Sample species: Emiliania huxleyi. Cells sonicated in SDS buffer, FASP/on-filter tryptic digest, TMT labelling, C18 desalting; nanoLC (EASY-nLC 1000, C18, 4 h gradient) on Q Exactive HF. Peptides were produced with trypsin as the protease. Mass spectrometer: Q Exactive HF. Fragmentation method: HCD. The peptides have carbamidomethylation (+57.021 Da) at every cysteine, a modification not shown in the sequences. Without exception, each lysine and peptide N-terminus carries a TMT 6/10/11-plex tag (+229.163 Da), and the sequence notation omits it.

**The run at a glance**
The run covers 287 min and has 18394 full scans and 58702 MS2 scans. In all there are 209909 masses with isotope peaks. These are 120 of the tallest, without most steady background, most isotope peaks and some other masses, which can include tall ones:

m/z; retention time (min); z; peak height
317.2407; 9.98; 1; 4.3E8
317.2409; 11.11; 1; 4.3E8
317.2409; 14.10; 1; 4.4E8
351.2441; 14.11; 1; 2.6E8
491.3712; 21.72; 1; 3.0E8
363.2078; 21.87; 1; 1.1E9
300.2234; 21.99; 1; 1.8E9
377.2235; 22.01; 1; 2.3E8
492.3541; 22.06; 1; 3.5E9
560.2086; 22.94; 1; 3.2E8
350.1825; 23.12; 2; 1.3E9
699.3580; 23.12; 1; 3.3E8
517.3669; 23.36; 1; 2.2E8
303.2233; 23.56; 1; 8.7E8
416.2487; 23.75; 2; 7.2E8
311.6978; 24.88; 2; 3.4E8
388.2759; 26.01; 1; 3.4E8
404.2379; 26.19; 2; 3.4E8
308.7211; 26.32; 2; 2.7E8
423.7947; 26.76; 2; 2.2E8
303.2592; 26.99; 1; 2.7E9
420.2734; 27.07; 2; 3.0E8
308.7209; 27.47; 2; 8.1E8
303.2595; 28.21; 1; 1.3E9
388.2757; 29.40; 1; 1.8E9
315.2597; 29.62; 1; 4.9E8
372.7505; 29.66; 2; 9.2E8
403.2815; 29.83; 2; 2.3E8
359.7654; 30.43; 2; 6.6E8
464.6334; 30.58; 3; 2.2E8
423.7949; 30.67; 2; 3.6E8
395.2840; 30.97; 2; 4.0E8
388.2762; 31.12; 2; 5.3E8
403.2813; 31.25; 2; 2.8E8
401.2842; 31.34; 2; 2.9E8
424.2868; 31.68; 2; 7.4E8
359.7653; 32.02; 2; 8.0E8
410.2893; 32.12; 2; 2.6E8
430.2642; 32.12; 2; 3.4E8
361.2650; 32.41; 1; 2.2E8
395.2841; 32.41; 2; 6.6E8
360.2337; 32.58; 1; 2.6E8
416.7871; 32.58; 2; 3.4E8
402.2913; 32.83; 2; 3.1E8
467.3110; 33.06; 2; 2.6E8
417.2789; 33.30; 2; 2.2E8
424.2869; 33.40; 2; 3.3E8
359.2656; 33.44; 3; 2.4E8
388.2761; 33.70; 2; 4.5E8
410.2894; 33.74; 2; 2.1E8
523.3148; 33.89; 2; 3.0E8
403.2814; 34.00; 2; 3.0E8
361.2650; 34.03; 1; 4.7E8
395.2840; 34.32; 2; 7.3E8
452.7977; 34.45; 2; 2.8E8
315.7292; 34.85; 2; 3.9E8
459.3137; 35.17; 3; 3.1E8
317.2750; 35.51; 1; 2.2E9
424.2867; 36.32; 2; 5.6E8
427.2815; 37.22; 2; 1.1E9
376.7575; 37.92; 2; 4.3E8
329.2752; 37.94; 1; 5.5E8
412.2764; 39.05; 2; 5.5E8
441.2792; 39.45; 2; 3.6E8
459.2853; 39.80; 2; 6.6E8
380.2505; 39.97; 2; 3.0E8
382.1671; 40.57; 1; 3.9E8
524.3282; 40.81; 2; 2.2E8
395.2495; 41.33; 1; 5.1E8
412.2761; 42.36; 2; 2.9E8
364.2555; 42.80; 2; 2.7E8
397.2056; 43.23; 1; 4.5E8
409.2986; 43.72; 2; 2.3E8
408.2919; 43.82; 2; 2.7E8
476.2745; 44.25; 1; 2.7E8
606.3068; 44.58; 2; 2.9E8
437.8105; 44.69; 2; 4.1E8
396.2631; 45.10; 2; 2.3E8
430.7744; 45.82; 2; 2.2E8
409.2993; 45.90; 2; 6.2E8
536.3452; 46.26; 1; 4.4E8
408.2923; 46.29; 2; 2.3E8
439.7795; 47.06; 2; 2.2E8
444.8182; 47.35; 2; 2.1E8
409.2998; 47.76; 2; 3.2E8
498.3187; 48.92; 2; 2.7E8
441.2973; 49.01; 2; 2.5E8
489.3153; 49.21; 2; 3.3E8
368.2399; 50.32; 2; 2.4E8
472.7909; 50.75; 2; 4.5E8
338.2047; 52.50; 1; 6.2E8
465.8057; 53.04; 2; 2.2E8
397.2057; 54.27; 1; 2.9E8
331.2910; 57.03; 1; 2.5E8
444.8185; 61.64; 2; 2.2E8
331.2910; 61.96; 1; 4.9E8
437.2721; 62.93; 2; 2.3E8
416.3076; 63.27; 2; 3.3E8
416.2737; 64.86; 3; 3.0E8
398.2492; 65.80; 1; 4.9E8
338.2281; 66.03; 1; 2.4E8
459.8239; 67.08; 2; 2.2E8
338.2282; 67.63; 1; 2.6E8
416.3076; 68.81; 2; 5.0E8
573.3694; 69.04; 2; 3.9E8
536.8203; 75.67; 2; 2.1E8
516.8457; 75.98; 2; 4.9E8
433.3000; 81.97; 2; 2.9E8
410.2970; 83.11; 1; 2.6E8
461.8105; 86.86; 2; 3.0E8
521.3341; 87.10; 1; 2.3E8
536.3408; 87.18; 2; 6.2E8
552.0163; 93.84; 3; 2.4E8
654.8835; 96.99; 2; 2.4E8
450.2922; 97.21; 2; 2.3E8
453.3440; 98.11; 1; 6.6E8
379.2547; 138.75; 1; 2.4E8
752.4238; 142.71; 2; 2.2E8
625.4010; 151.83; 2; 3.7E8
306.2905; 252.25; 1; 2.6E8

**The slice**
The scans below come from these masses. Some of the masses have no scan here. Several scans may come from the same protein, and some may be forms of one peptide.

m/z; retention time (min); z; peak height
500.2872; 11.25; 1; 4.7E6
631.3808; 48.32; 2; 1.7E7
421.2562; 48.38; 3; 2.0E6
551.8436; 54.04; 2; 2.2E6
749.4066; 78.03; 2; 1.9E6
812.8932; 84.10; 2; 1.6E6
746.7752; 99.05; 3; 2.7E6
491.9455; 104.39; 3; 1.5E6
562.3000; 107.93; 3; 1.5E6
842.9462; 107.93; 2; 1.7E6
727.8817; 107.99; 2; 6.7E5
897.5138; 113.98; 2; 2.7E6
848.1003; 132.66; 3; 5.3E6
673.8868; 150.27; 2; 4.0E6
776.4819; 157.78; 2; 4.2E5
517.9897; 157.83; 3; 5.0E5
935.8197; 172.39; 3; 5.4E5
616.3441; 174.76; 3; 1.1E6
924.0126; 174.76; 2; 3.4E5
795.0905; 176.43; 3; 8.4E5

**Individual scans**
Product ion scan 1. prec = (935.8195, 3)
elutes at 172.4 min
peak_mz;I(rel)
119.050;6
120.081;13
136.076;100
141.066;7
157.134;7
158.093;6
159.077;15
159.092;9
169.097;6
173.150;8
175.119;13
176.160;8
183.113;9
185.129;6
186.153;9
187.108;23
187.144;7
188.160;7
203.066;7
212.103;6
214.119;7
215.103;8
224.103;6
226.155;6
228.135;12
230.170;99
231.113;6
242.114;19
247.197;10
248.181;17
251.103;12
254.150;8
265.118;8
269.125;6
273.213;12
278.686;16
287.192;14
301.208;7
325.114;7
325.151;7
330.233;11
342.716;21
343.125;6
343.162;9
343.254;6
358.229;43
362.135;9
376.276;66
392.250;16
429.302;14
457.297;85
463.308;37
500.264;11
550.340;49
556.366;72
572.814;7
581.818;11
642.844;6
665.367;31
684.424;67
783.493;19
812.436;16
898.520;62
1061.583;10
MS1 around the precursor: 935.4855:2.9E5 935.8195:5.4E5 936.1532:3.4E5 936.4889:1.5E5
Annotation: 376.28 = y1 +K; 463.31 = y2 +S; 550.34 = y3 +S; 665.37 = y4 +D; 812.44 = y5 +F; 287.19 = b1 +G; 358.23 = b2 +A; 457.30 = b3 +V; 556.37 = b4 +V; 684.42 = b5 +Q; 783.49 = b6 +V; 898.52 = b7 +D; 1061.58 = b8 +Y; 330.23 = a2; 429.30 = a3; 141.07 = int. TG-H2O; 157.13 = int. LA-CO; 159.08 = int. TG; 185.13 = int. LA; 187.11 = int. VD-CO; 203.07 = int. SD; 215.10 = int. VD; 228.14 = int. VQ; 265.12 = int. YT; 343.16 = int. QVD; 120.08 = Imm-F; 136.08 = Imm-Y; 230.17 = tag ion
Candidate peptides: {"GAVVQVDYTGTLASDGTQFDSSK selected as M+1": "secure"}

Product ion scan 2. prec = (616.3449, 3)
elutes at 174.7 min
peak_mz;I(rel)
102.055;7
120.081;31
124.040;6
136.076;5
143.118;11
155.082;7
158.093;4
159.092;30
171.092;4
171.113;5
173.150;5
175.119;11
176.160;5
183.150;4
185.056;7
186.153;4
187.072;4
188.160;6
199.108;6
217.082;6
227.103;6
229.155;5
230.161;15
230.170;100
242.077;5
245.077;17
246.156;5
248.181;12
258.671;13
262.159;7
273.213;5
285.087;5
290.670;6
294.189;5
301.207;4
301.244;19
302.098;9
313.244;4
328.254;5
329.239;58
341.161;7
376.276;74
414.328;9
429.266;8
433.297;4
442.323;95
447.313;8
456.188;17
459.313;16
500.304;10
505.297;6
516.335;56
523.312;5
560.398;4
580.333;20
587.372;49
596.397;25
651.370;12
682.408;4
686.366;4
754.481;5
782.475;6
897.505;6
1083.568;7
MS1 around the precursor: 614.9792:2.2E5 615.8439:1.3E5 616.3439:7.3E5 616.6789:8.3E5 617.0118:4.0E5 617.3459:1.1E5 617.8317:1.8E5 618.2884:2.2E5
Annotation: 376.28 = y1 +K; 523.31 = y2 +M[+15.9949]; 262.16 = y2++; 580.33 = y3 +G; 290.67 = y3++; 651.37 = y4 +A; 329.24 = b1 +V; 442.32 = b2 +I; 596.40 = b4 +PG; 782.48 = b5 +W; 897.51 = b6 +D; 1083.57 = b8 +EG; 459.31 = y2-CH4SO; 505.30 = y2-H2O; 230.16 = y2-CH4SO++; 516.34 = y3-CH4SO; 258.67 = y3-CH4SO++; 587.37 = y4-CH4SO; 301.24 = a1; 414.33 = a2; 754.48 = a5; 143.12 = int. GI-CO; 155.08 = int. PG; 171.11 = int. GI; 187.07 = int. EG; 217.08 = int. DE-CO; 245.08 = int. DE; 302.10 = int. DEG; 341.16 = int. PGW; 456.19 = int. PGWD; 102.06 = Imm-E; 159.09 = Imm-W; 230.17 = tag ion
Candidate peptides: {"VIPGWDEGIAGM[+15.9949]K": "secure"}

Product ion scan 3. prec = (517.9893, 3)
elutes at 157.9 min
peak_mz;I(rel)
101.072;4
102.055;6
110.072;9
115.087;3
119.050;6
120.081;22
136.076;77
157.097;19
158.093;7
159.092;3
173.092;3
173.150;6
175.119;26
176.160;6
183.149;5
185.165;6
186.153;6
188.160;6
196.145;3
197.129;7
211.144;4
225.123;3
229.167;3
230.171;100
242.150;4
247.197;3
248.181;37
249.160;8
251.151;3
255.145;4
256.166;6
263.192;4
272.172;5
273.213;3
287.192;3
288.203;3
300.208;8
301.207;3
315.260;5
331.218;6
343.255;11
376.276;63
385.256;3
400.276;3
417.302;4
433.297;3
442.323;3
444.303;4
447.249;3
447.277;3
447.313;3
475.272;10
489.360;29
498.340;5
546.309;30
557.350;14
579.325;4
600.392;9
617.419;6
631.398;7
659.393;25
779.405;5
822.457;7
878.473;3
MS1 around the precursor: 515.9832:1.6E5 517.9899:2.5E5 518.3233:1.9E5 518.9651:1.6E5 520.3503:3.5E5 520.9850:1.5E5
Annotation: 376.28 = y1 +K; 489.36 = y2 +L; 617.42 = y3 +Q; 331.22 = b1 +T; 475.27 = b3 +GS; 546.31 = b4 +A; 659.39 = b5 +L; 822.46 = b6 +Y; 600.39 = y3-NH3; 447.28 = a3; 631.40 = a5; 101.07 = Imm-Q; 136.08 = Imm-Y; 230.17 = tag ion
Candidate peptides: {"TGSALYLQLK": "secure"}

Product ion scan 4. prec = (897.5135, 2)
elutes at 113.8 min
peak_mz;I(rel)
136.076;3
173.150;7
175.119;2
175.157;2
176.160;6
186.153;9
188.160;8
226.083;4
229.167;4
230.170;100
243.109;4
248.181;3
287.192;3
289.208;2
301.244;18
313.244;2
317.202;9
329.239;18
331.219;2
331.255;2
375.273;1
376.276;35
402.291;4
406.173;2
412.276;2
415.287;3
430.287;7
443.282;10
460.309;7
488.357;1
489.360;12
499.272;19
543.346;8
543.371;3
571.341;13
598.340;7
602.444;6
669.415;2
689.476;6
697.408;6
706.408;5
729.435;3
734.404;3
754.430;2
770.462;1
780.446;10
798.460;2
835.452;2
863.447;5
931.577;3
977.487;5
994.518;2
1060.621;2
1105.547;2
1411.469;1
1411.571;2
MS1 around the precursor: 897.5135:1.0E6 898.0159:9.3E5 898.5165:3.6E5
Annotation: 376.28 = y1 +K; 489.36 = y2 +I; 602.44 = y3 +L; 689.48 = y4 +S; 931.58 = y6 +NQ; 1060.62 = y7 +E; 329.24 = b1 +V; 443.28 = b2 +N; 571.34 = b3 +Q; 734.40 = b4 +Y; 863.45 = b5 +E; 977.49 = b6 +N; 1105.55 = b7 +Q; 301.24 = a1; 415.29 = a2; 543.35 = a3; 706.41 = a4; 835.45 = a5; 406.17 = int. NQY; 136.08 = Imm-Y; 230.17 = tag ion
Candidate peptides: {"VNQYENQSLIK": "secure"}

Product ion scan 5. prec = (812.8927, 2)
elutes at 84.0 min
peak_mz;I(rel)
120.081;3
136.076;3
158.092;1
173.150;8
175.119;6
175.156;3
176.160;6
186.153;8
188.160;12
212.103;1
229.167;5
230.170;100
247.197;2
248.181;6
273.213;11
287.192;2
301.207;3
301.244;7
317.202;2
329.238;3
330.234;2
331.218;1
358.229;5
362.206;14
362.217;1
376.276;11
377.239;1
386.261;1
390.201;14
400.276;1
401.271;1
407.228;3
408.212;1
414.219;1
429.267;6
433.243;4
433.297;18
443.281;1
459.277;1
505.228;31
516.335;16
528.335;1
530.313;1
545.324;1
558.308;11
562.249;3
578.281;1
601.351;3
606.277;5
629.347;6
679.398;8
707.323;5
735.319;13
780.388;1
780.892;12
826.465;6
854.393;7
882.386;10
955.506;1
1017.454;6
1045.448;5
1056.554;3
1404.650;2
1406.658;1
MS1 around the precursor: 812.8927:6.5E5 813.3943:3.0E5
Annotation: 376.28 = y1 +K; 433.30 = y2 +G; 390.20 = b1 +C; 505.23 = b2 +D; 606.28 = b3 +T; 735.32 = b4 +E; 882.39 = b5 +F; 1045.45 = b6 +Y; 516.34 = y3-CH4SO; 679.40 = y4-CH4SO; 826.47 = y5-CH4SO; 955.51 = y6-CH4SO; 1056.55 = y7-CH4SO; 362.21 = a1; 578.28 = a3; 707.32 = a4; 854.39 = a5; 1017.45 = a6; 780.89 = p-CH4SO++; 120.08 = Imm-F; 136.08 = Imm-Y; 230.17 = tag ion
Candidate peptides: {"CDTEFYM[+15.9949]GK": "secure"}

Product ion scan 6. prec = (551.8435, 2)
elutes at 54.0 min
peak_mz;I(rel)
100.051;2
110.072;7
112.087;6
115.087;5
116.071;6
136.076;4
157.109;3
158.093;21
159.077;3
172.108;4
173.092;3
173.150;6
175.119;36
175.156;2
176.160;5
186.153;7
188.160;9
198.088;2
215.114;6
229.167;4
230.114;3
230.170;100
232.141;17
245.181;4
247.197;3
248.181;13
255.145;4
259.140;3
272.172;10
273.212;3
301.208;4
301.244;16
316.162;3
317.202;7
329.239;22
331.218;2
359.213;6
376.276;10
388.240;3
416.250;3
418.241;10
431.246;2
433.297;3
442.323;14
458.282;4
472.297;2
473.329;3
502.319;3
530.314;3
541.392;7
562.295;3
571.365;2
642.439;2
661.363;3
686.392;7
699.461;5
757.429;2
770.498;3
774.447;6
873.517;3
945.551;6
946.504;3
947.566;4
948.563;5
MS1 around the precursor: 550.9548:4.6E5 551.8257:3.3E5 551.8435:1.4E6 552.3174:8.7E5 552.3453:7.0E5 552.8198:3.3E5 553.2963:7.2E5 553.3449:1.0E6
Annotation: 175.12 = y1 +R; 232.14 = y2 +G; 562.30 = y6; 661.36 = y7 +V; 774.45 = y8 +L; 329.24 = b1 +V; 442.32 = b2 +L; 541.39 = b3 +V; 642.44 = b4 +T; 699.46 = b5 +G; 770.50 = b6 +A; 157.11 = y1-H2O; 158.09 = y1-NH3; 215.11 = y2-NH3; 316.16 = y3-NH3; 301.24 = a1; 230.11 = int. TGA; 112.09 = Imm-R-NH3; 230.17 = tag ion
Candidate peptides: {"VLVTGATGR": "secure"}

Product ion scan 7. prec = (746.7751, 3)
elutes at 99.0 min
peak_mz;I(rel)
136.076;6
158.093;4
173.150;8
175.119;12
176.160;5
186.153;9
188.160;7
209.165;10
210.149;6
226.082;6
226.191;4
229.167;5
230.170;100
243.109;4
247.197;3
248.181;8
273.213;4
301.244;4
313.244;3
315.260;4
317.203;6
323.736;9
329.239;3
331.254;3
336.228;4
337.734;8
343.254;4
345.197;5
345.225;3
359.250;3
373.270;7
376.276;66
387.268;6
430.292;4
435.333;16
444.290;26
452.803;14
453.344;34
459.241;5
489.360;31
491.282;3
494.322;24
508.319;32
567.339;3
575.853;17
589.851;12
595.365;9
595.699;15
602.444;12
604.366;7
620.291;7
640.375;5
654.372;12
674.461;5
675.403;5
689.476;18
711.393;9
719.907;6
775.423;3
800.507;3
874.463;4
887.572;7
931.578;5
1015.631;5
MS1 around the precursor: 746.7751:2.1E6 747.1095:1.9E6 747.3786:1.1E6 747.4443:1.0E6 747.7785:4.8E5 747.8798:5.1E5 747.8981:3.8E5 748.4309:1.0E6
Compared with scan 4, the neutral mass is about 444.29 Da heavier. Recurring here: scan 4's y1, y2, y3, y4 and y6. Moved by the same mass: that scan's b2 to 887.57 (b4 here), b3 to 1015.63 (b5 here).
Annotation: 376.28 = y1 +K; 489.36 = y2 +I; 602.44 = y3 +L; 689.48 = y4 +S; 931.58 = y6 +NQ; 317.20 = b1 +S; 674.46 = b2 +K; 337.73 = b2++; 387.27 = b3++ +V; 887.57 = b4 +N; 444.29 = b4++; 1015.63 = b5 +Q; 508.32 = b5++; 589.85 = b6++ +Y; 654.37 = b7++ +E; 711.39 = b8++ +N; 775.42 = b9++ +Q; 359.25 = y1-NH3; 800.51 = y5-NH3; 136.08 = Imm-Y; 230.17 = tag ion
Candidate peptides: {"SKVNQYENQSLIK": "secure"}

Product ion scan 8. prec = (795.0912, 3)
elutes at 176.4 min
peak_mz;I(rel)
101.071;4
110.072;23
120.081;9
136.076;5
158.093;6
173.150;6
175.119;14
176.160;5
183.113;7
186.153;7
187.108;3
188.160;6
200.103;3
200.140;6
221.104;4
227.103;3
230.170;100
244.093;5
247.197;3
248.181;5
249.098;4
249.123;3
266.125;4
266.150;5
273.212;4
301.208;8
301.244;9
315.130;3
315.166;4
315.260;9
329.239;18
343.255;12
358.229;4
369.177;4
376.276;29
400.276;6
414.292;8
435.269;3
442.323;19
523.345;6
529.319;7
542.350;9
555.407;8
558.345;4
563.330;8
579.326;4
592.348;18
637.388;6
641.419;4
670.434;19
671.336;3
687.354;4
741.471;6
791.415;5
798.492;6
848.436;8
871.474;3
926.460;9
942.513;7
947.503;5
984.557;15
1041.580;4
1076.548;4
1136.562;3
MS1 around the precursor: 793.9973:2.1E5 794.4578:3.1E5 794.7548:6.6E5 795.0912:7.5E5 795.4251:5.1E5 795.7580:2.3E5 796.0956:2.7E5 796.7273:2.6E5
Annotation: 175.12 = y1 +R; 687.35 = y6; 871.47 = y8 +AL; 942.51 = y9 +A; 1041.58 = y10 +V; 301.21 = b1 +A; 400.28 = b2 +V; 529.32 = b3 +E; 791.42 = b5 +FD; 848.44 = b6 +G; 947.50 = b7 +V; 1076.55 = b8 +E; 671.34 = b10++ +HQ; 158.09 = y1-NH3; 273.21 = a1; 101.07 = Imm-Q; 110.07 = Imm-H; 120.08 = Imm-F; 230.17 = tag ion
Candidate peptides: {"AVEFDGVEHQVAALAQQNAR selected as M+1": "probable"}

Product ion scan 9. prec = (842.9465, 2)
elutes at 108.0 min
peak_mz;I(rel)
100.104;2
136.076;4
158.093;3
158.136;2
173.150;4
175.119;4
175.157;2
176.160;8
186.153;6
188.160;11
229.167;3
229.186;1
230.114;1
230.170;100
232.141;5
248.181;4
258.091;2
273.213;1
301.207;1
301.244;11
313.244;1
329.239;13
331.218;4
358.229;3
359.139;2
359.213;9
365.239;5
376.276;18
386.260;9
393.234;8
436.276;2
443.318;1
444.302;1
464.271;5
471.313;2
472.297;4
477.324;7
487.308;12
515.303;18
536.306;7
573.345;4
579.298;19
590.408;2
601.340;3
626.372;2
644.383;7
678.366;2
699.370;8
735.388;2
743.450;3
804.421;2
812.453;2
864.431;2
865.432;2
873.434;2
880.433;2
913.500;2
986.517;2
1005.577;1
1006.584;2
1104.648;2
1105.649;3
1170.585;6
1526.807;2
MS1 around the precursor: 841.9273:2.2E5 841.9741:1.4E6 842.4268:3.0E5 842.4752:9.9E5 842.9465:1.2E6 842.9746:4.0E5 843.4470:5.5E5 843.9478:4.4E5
Annotation: 376.28 = y1 +K; 536.31 = y2 +C; 699.37 = y3 +Y; 812.45 = y4 +L; 913.50 = y5 +T; 1170.59 = y7 +PC; 329.24 = b1 +V; 386.26 = b2 +G; 515.30 = b3 +E; 873.43 = b6 +PCT; 986.52 = b7 +L; 301.24 = a1; 487.31 = a3; 359.14 = int. PCT; 136.08 = Imm-Y; 230.17 = tag ion
Candidate peptides: {"VGEPCTLYCK": "secure"}
Looks chimeric with: YADVGETQLTK (2+, m/z 841.97): 464.27 = b2; 477.32 = y2; 579.30 = b3; 590.41 = y3; 678.37 = b4; 735.39 = b5; 864.43 = b6; 1005.58 = y7; 1104.65 = y8

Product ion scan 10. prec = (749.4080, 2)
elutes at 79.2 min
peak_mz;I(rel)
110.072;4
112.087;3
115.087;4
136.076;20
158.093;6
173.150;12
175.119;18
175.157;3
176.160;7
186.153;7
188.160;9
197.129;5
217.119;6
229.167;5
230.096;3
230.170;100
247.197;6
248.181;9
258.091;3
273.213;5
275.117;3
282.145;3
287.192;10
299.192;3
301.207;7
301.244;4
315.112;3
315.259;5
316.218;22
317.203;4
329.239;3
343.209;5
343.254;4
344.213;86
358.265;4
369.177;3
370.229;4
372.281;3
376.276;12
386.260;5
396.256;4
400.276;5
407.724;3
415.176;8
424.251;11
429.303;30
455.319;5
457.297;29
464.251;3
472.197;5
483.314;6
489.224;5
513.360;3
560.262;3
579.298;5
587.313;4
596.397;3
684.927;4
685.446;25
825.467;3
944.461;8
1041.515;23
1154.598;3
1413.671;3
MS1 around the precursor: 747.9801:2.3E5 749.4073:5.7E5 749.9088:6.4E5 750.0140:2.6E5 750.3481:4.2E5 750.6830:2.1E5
Annotation: 175.12 = y1 +R; 489.22 = y4 +GPC; 560.26 = y5 +A; 944.46 = y9; 1041.52 = y10 +P; 1154.60 = y11 +L; 344.21 = b1 +N; 457.30 = b2 +L; 825.47 = b6; 158.09 = y1-NH3; 415.18 = y3-NH3; 472.20 = y4-NH3; 316.22 = a1; 429.30 = a2; 282.15 = int. PPS; 315.11 = int. GPC; 369.18 = int. PPSS; 112.09 = Imm-R-NH3; 230.17 = tag ion
Candidate peptides: {"NLPPSSIAGPCR": "secure"}

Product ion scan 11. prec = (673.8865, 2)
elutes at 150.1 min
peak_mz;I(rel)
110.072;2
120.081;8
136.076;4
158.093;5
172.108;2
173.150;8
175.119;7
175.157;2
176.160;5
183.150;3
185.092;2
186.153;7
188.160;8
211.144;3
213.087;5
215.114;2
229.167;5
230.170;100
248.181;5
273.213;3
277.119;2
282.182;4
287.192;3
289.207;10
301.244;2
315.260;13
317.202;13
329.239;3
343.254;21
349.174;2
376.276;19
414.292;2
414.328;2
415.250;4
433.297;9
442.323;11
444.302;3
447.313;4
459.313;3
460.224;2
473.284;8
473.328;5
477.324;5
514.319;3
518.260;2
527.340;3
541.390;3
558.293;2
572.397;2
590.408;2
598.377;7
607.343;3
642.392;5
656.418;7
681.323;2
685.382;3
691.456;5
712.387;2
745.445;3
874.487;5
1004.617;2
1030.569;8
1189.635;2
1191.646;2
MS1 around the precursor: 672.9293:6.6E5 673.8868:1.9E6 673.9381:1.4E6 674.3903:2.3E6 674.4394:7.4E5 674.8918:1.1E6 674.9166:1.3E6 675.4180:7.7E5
Annotation: 175.12 = y1 +R; 473.28 = y5; 1030.57 = y10; 317.20 = b1 +S; 527.34 = b3 +PL; 598.38 = b4 +A; 745.45 = b5 +F; 874.49 = b6 +E; 158.09 = y1-NH3; 215.11 = y2-NH3; 289.21 = a1; 120.08 = Imm-F; 230.17 = tag ion
Candidate peptides: {"SPLAFELGAGR": "secure"}

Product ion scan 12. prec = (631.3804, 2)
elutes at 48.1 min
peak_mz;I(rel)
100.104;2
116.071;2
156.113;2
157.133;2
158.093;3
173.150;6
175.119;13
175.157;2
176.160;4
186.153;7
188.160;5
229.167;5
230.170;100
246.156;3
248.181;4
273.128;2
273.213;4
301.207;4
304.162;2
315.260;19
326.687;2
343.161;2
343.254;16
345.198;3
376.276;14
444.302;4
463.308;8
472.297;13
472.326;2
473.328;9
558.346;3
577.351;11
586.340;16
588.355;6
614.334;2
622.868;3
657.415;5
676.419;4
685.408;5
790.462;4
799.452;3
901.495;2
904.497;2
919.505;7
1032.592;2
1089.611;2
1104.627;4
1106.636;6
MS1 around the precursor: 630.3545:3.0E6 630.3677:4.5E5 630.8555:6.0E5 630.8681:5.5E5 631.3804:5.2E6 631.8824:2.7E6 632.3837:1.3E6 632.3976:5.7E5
Annotation: 376.28 = y1 +K; 463.31 = y2 +S; 577.35 = y3 +N; 676.42 = y4 +V; 790.46 = y5 +N; 919.51 = y6 +E; 343.25 = b1 +I; 472.30 = b2 +E; 586.34 = b3 +N; 685.41 = b4 +V; 799.45 = b5 +N; 901.50 = y6-H2O; 315.26 = a1; 444.30 = a2; 558.35 = a3; 657.42 = a4; 622.87 = p-NH3++; 343.16 = int. ENV; 230.17 = tag ion
Candidate peptides: {"IENVNSK": "secure"}

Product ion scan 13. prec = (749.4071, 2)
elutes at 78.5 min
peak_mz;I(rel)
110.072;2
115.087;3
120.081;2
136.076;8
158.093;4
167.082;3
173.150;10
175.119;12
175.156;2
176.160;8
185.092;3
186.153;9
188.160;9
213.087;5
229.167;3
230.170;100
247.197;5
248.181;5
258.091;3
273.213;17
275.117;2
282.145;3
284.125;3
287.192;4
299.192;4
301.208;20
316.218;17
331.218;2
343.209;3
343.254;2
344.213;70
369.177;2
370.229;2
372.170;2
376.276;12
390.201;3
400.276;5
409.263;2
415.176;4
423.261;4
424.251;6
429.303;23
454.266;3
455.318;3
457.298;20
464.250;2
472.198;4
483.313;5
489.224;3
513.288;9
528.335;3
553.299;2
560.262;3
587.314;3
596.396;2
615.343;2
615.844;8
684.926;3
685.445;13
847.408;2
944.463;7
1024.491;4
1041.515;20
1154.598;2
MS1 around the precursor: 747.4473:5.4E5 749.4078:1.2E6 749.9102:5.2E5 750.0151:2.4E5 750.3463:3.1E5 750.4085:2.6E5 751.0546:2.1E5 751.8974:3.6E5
The same precursor as scan 10. The peaks in common include scan 10's b1, b2, y1, y4, y5, y9, y10 and y11.
Annotation: 175.12 = y1 +R; 489.22 = y4 +GPC; 560.26 = y5 +A; 847.41 = y8 +SSI; 944.46 = y9 +P; 1041.52 = y10 +P; 1154.60 = y11 +L; 344.21 = b1 +N; 457.30 = b2 +L; 158.09 = y1-NH3; 415.18 = y3-NH3; 472.20 = y4-NH3; 1024.49 = y10-NH3; 316.22 = a1; 429.30 = a2; 282.15 = int. PPS; 369.18 = int. PPSS; 553.30 = int. PPSSIA; 230.17 = tag ion
Candidate peptides: {"NLPPSSIAGPCR": "secure"}

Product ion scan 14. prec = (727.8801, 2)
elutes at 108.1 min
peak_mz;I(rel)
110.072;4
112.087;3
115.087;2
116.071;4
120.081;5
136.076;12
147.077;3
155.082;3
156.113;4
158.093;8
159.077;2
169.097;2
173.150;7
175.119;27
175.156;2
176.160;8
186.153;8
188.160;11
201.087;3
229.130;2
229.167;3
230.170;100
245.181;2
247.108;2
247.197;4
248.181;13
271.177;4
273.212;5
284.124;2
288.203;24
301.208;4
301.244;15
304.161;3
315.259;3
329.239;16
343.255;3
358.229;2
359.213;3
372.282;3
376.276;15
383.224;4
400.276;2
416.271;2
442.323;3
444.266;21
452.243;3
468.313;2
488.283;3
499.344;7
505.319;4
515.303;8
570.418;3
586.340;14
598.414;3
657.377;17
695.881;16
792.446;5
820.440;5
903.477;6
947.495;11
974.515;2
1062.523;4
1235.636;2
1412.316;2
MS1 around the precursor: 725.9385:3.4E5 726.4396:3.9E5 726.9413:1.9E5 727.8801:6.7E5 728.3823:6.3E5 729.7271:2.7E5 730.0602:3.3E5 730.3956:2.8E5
Annotation: 175.12 = y1 +R; 288.20 = y2 +L; 488.28 = y4 +AE; 329.24 = b1 +V; 444.27 = b2 +D; 515.30 = b3 +A; 586.34 = b4 +A; 657.38 = b5 +A; 820.44 = b6 +Y; 158.09 = y1-NH3; 271.18 = y2-NH3; 947.50 = y9-CH4SO; 1062.52 = y10-CH4SO; 903.48 = b7-CH4SO; 974.52 = b8-CH4SO; 301.24 = a1; 416.27 = a2; 792.45 = a6; 695.88 = p-CH4SO++; 112.09 = Imm-R-NH3; 136.08 = Imm-Y; 230.17 = tag ion
Candidate peptides: {"VDAAAYM[+15.9949]AELR": "secure"}

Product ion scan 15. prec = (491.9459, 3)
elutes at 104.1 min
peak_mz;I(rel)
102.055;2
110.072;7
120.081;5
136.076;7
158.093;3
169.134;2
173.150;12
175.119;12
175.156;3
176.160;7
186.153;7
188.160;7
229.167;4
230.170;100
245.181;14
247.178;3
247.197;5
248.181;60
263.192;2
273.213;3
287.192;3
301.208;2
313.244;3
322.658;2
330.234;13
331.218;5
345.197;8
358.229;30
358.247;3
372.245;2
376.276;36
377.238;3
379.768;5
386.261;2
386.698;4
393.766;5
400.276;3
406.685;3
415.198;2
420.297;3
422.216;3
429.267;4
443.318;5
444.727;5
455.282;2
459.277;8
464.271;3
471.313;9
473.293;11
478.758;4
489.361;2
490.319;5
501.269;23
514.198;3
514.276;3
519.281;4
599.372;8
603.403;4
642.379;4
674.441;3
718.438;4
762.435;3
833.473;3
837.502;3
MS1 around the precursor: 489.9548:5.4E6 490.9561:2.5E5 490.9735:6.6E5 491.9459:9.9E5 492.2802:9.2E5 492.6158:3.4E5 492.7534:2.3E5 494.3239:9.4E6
Annotation: no ion series assigned
Candidate peptides: unknown

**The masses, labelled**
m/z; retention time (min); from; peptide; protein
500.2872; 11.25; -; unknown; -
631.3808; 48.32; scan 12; IENVNSK; 60S ribosomal protein L35A (R1G2M9)
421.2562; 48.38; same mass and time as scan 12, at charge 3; IENVNSK; 60S ribosomal protein L35A (R1G2M9)
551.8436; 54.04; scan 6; VLVTGATGR; NAD(P)-binding domain-containing protein (R1EY27)
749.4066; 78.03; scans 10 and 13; NLPPSSIAGPCR; 60S ribosomal protein L35A (R1G2M9)
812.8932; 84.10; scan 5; CDTEFYM[+15.9949]GK; 60S ribosomal protein L35A (R1G2M9)
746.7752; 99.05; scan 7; SKVNQYENQSLIK; 60S ribosomal protein L35A (R1G2M9)
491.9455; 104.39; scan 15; unknown; -
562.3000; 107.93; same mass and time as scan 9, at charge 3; VGEPCTLYCK; 60S ribosomal protein L35A (R1G2M9)
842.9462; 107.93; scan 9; VGEPCTLYCK; 60S ribosomal protein L35A (R1G2M9)
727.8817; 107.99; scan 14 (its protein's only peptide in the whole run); VDAAAYM[+15.9949]AELR; Uncharacterized protein (R1F135) (rests on one peptide)
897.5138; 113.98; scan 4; VNQYENQSLIK; 60S ribosomal protein L35A (R1G2M9)
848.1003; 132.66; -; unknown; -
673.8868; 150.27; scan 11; SPLAFELGAGR; peptidylprolyl isomerase (R1FC20)
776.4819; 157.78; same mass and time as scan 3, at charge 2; TGSALYLQLK; NAD(P)-binding domain-containing protein (R1EY27)
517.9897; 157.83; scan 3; TGSALYLQLK; NAD(P)-binding domain-containing protein (R1EY27)
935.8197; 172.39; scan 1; GAVVQVDYTGTLASDGTQFDSSK selected as M+1; peptidylprolyl isomerase (R1FC20)
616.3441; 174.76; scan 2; VIPGWDEGIAGM[+15.9949]K; peptidylprolyl isomerase (R1FC20)
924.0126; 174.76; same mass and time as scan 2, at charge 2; VIPGWDEGIAGM[+15.9949]K; peptidylprolyl isomerase (R1FC20)
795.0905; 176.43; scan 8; AVEFDGVEHQVAALAQQNAR selected as M+1; NAD(P)-binding domain-containing protein (R1EY27)

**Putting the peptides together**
- Scans 1, 2 and 11: 3 peptides of peptidylprolyl isomerase (EMIHUDRAFT_46489, R1FC20). These scans cover residues 23-45 and 48-71 of its 110 residues.
- Scans 3, 6 and 8: 3 peptides of NAD(P)-binding domain-containing protein (EMIHUDRAFT_434925, R1EY27). These scans cover residues 25-43 and 114-133 of its 361 residues.
- Scans 4, 5, 7, 9, 10, 12 and 13: 6 peptides of 60S ribosomal protein L35A (EMIHUDRAFT_428796, R1G2M9). These scans cover residues 5-14, 23-51 and 92-103 of its 111 residues.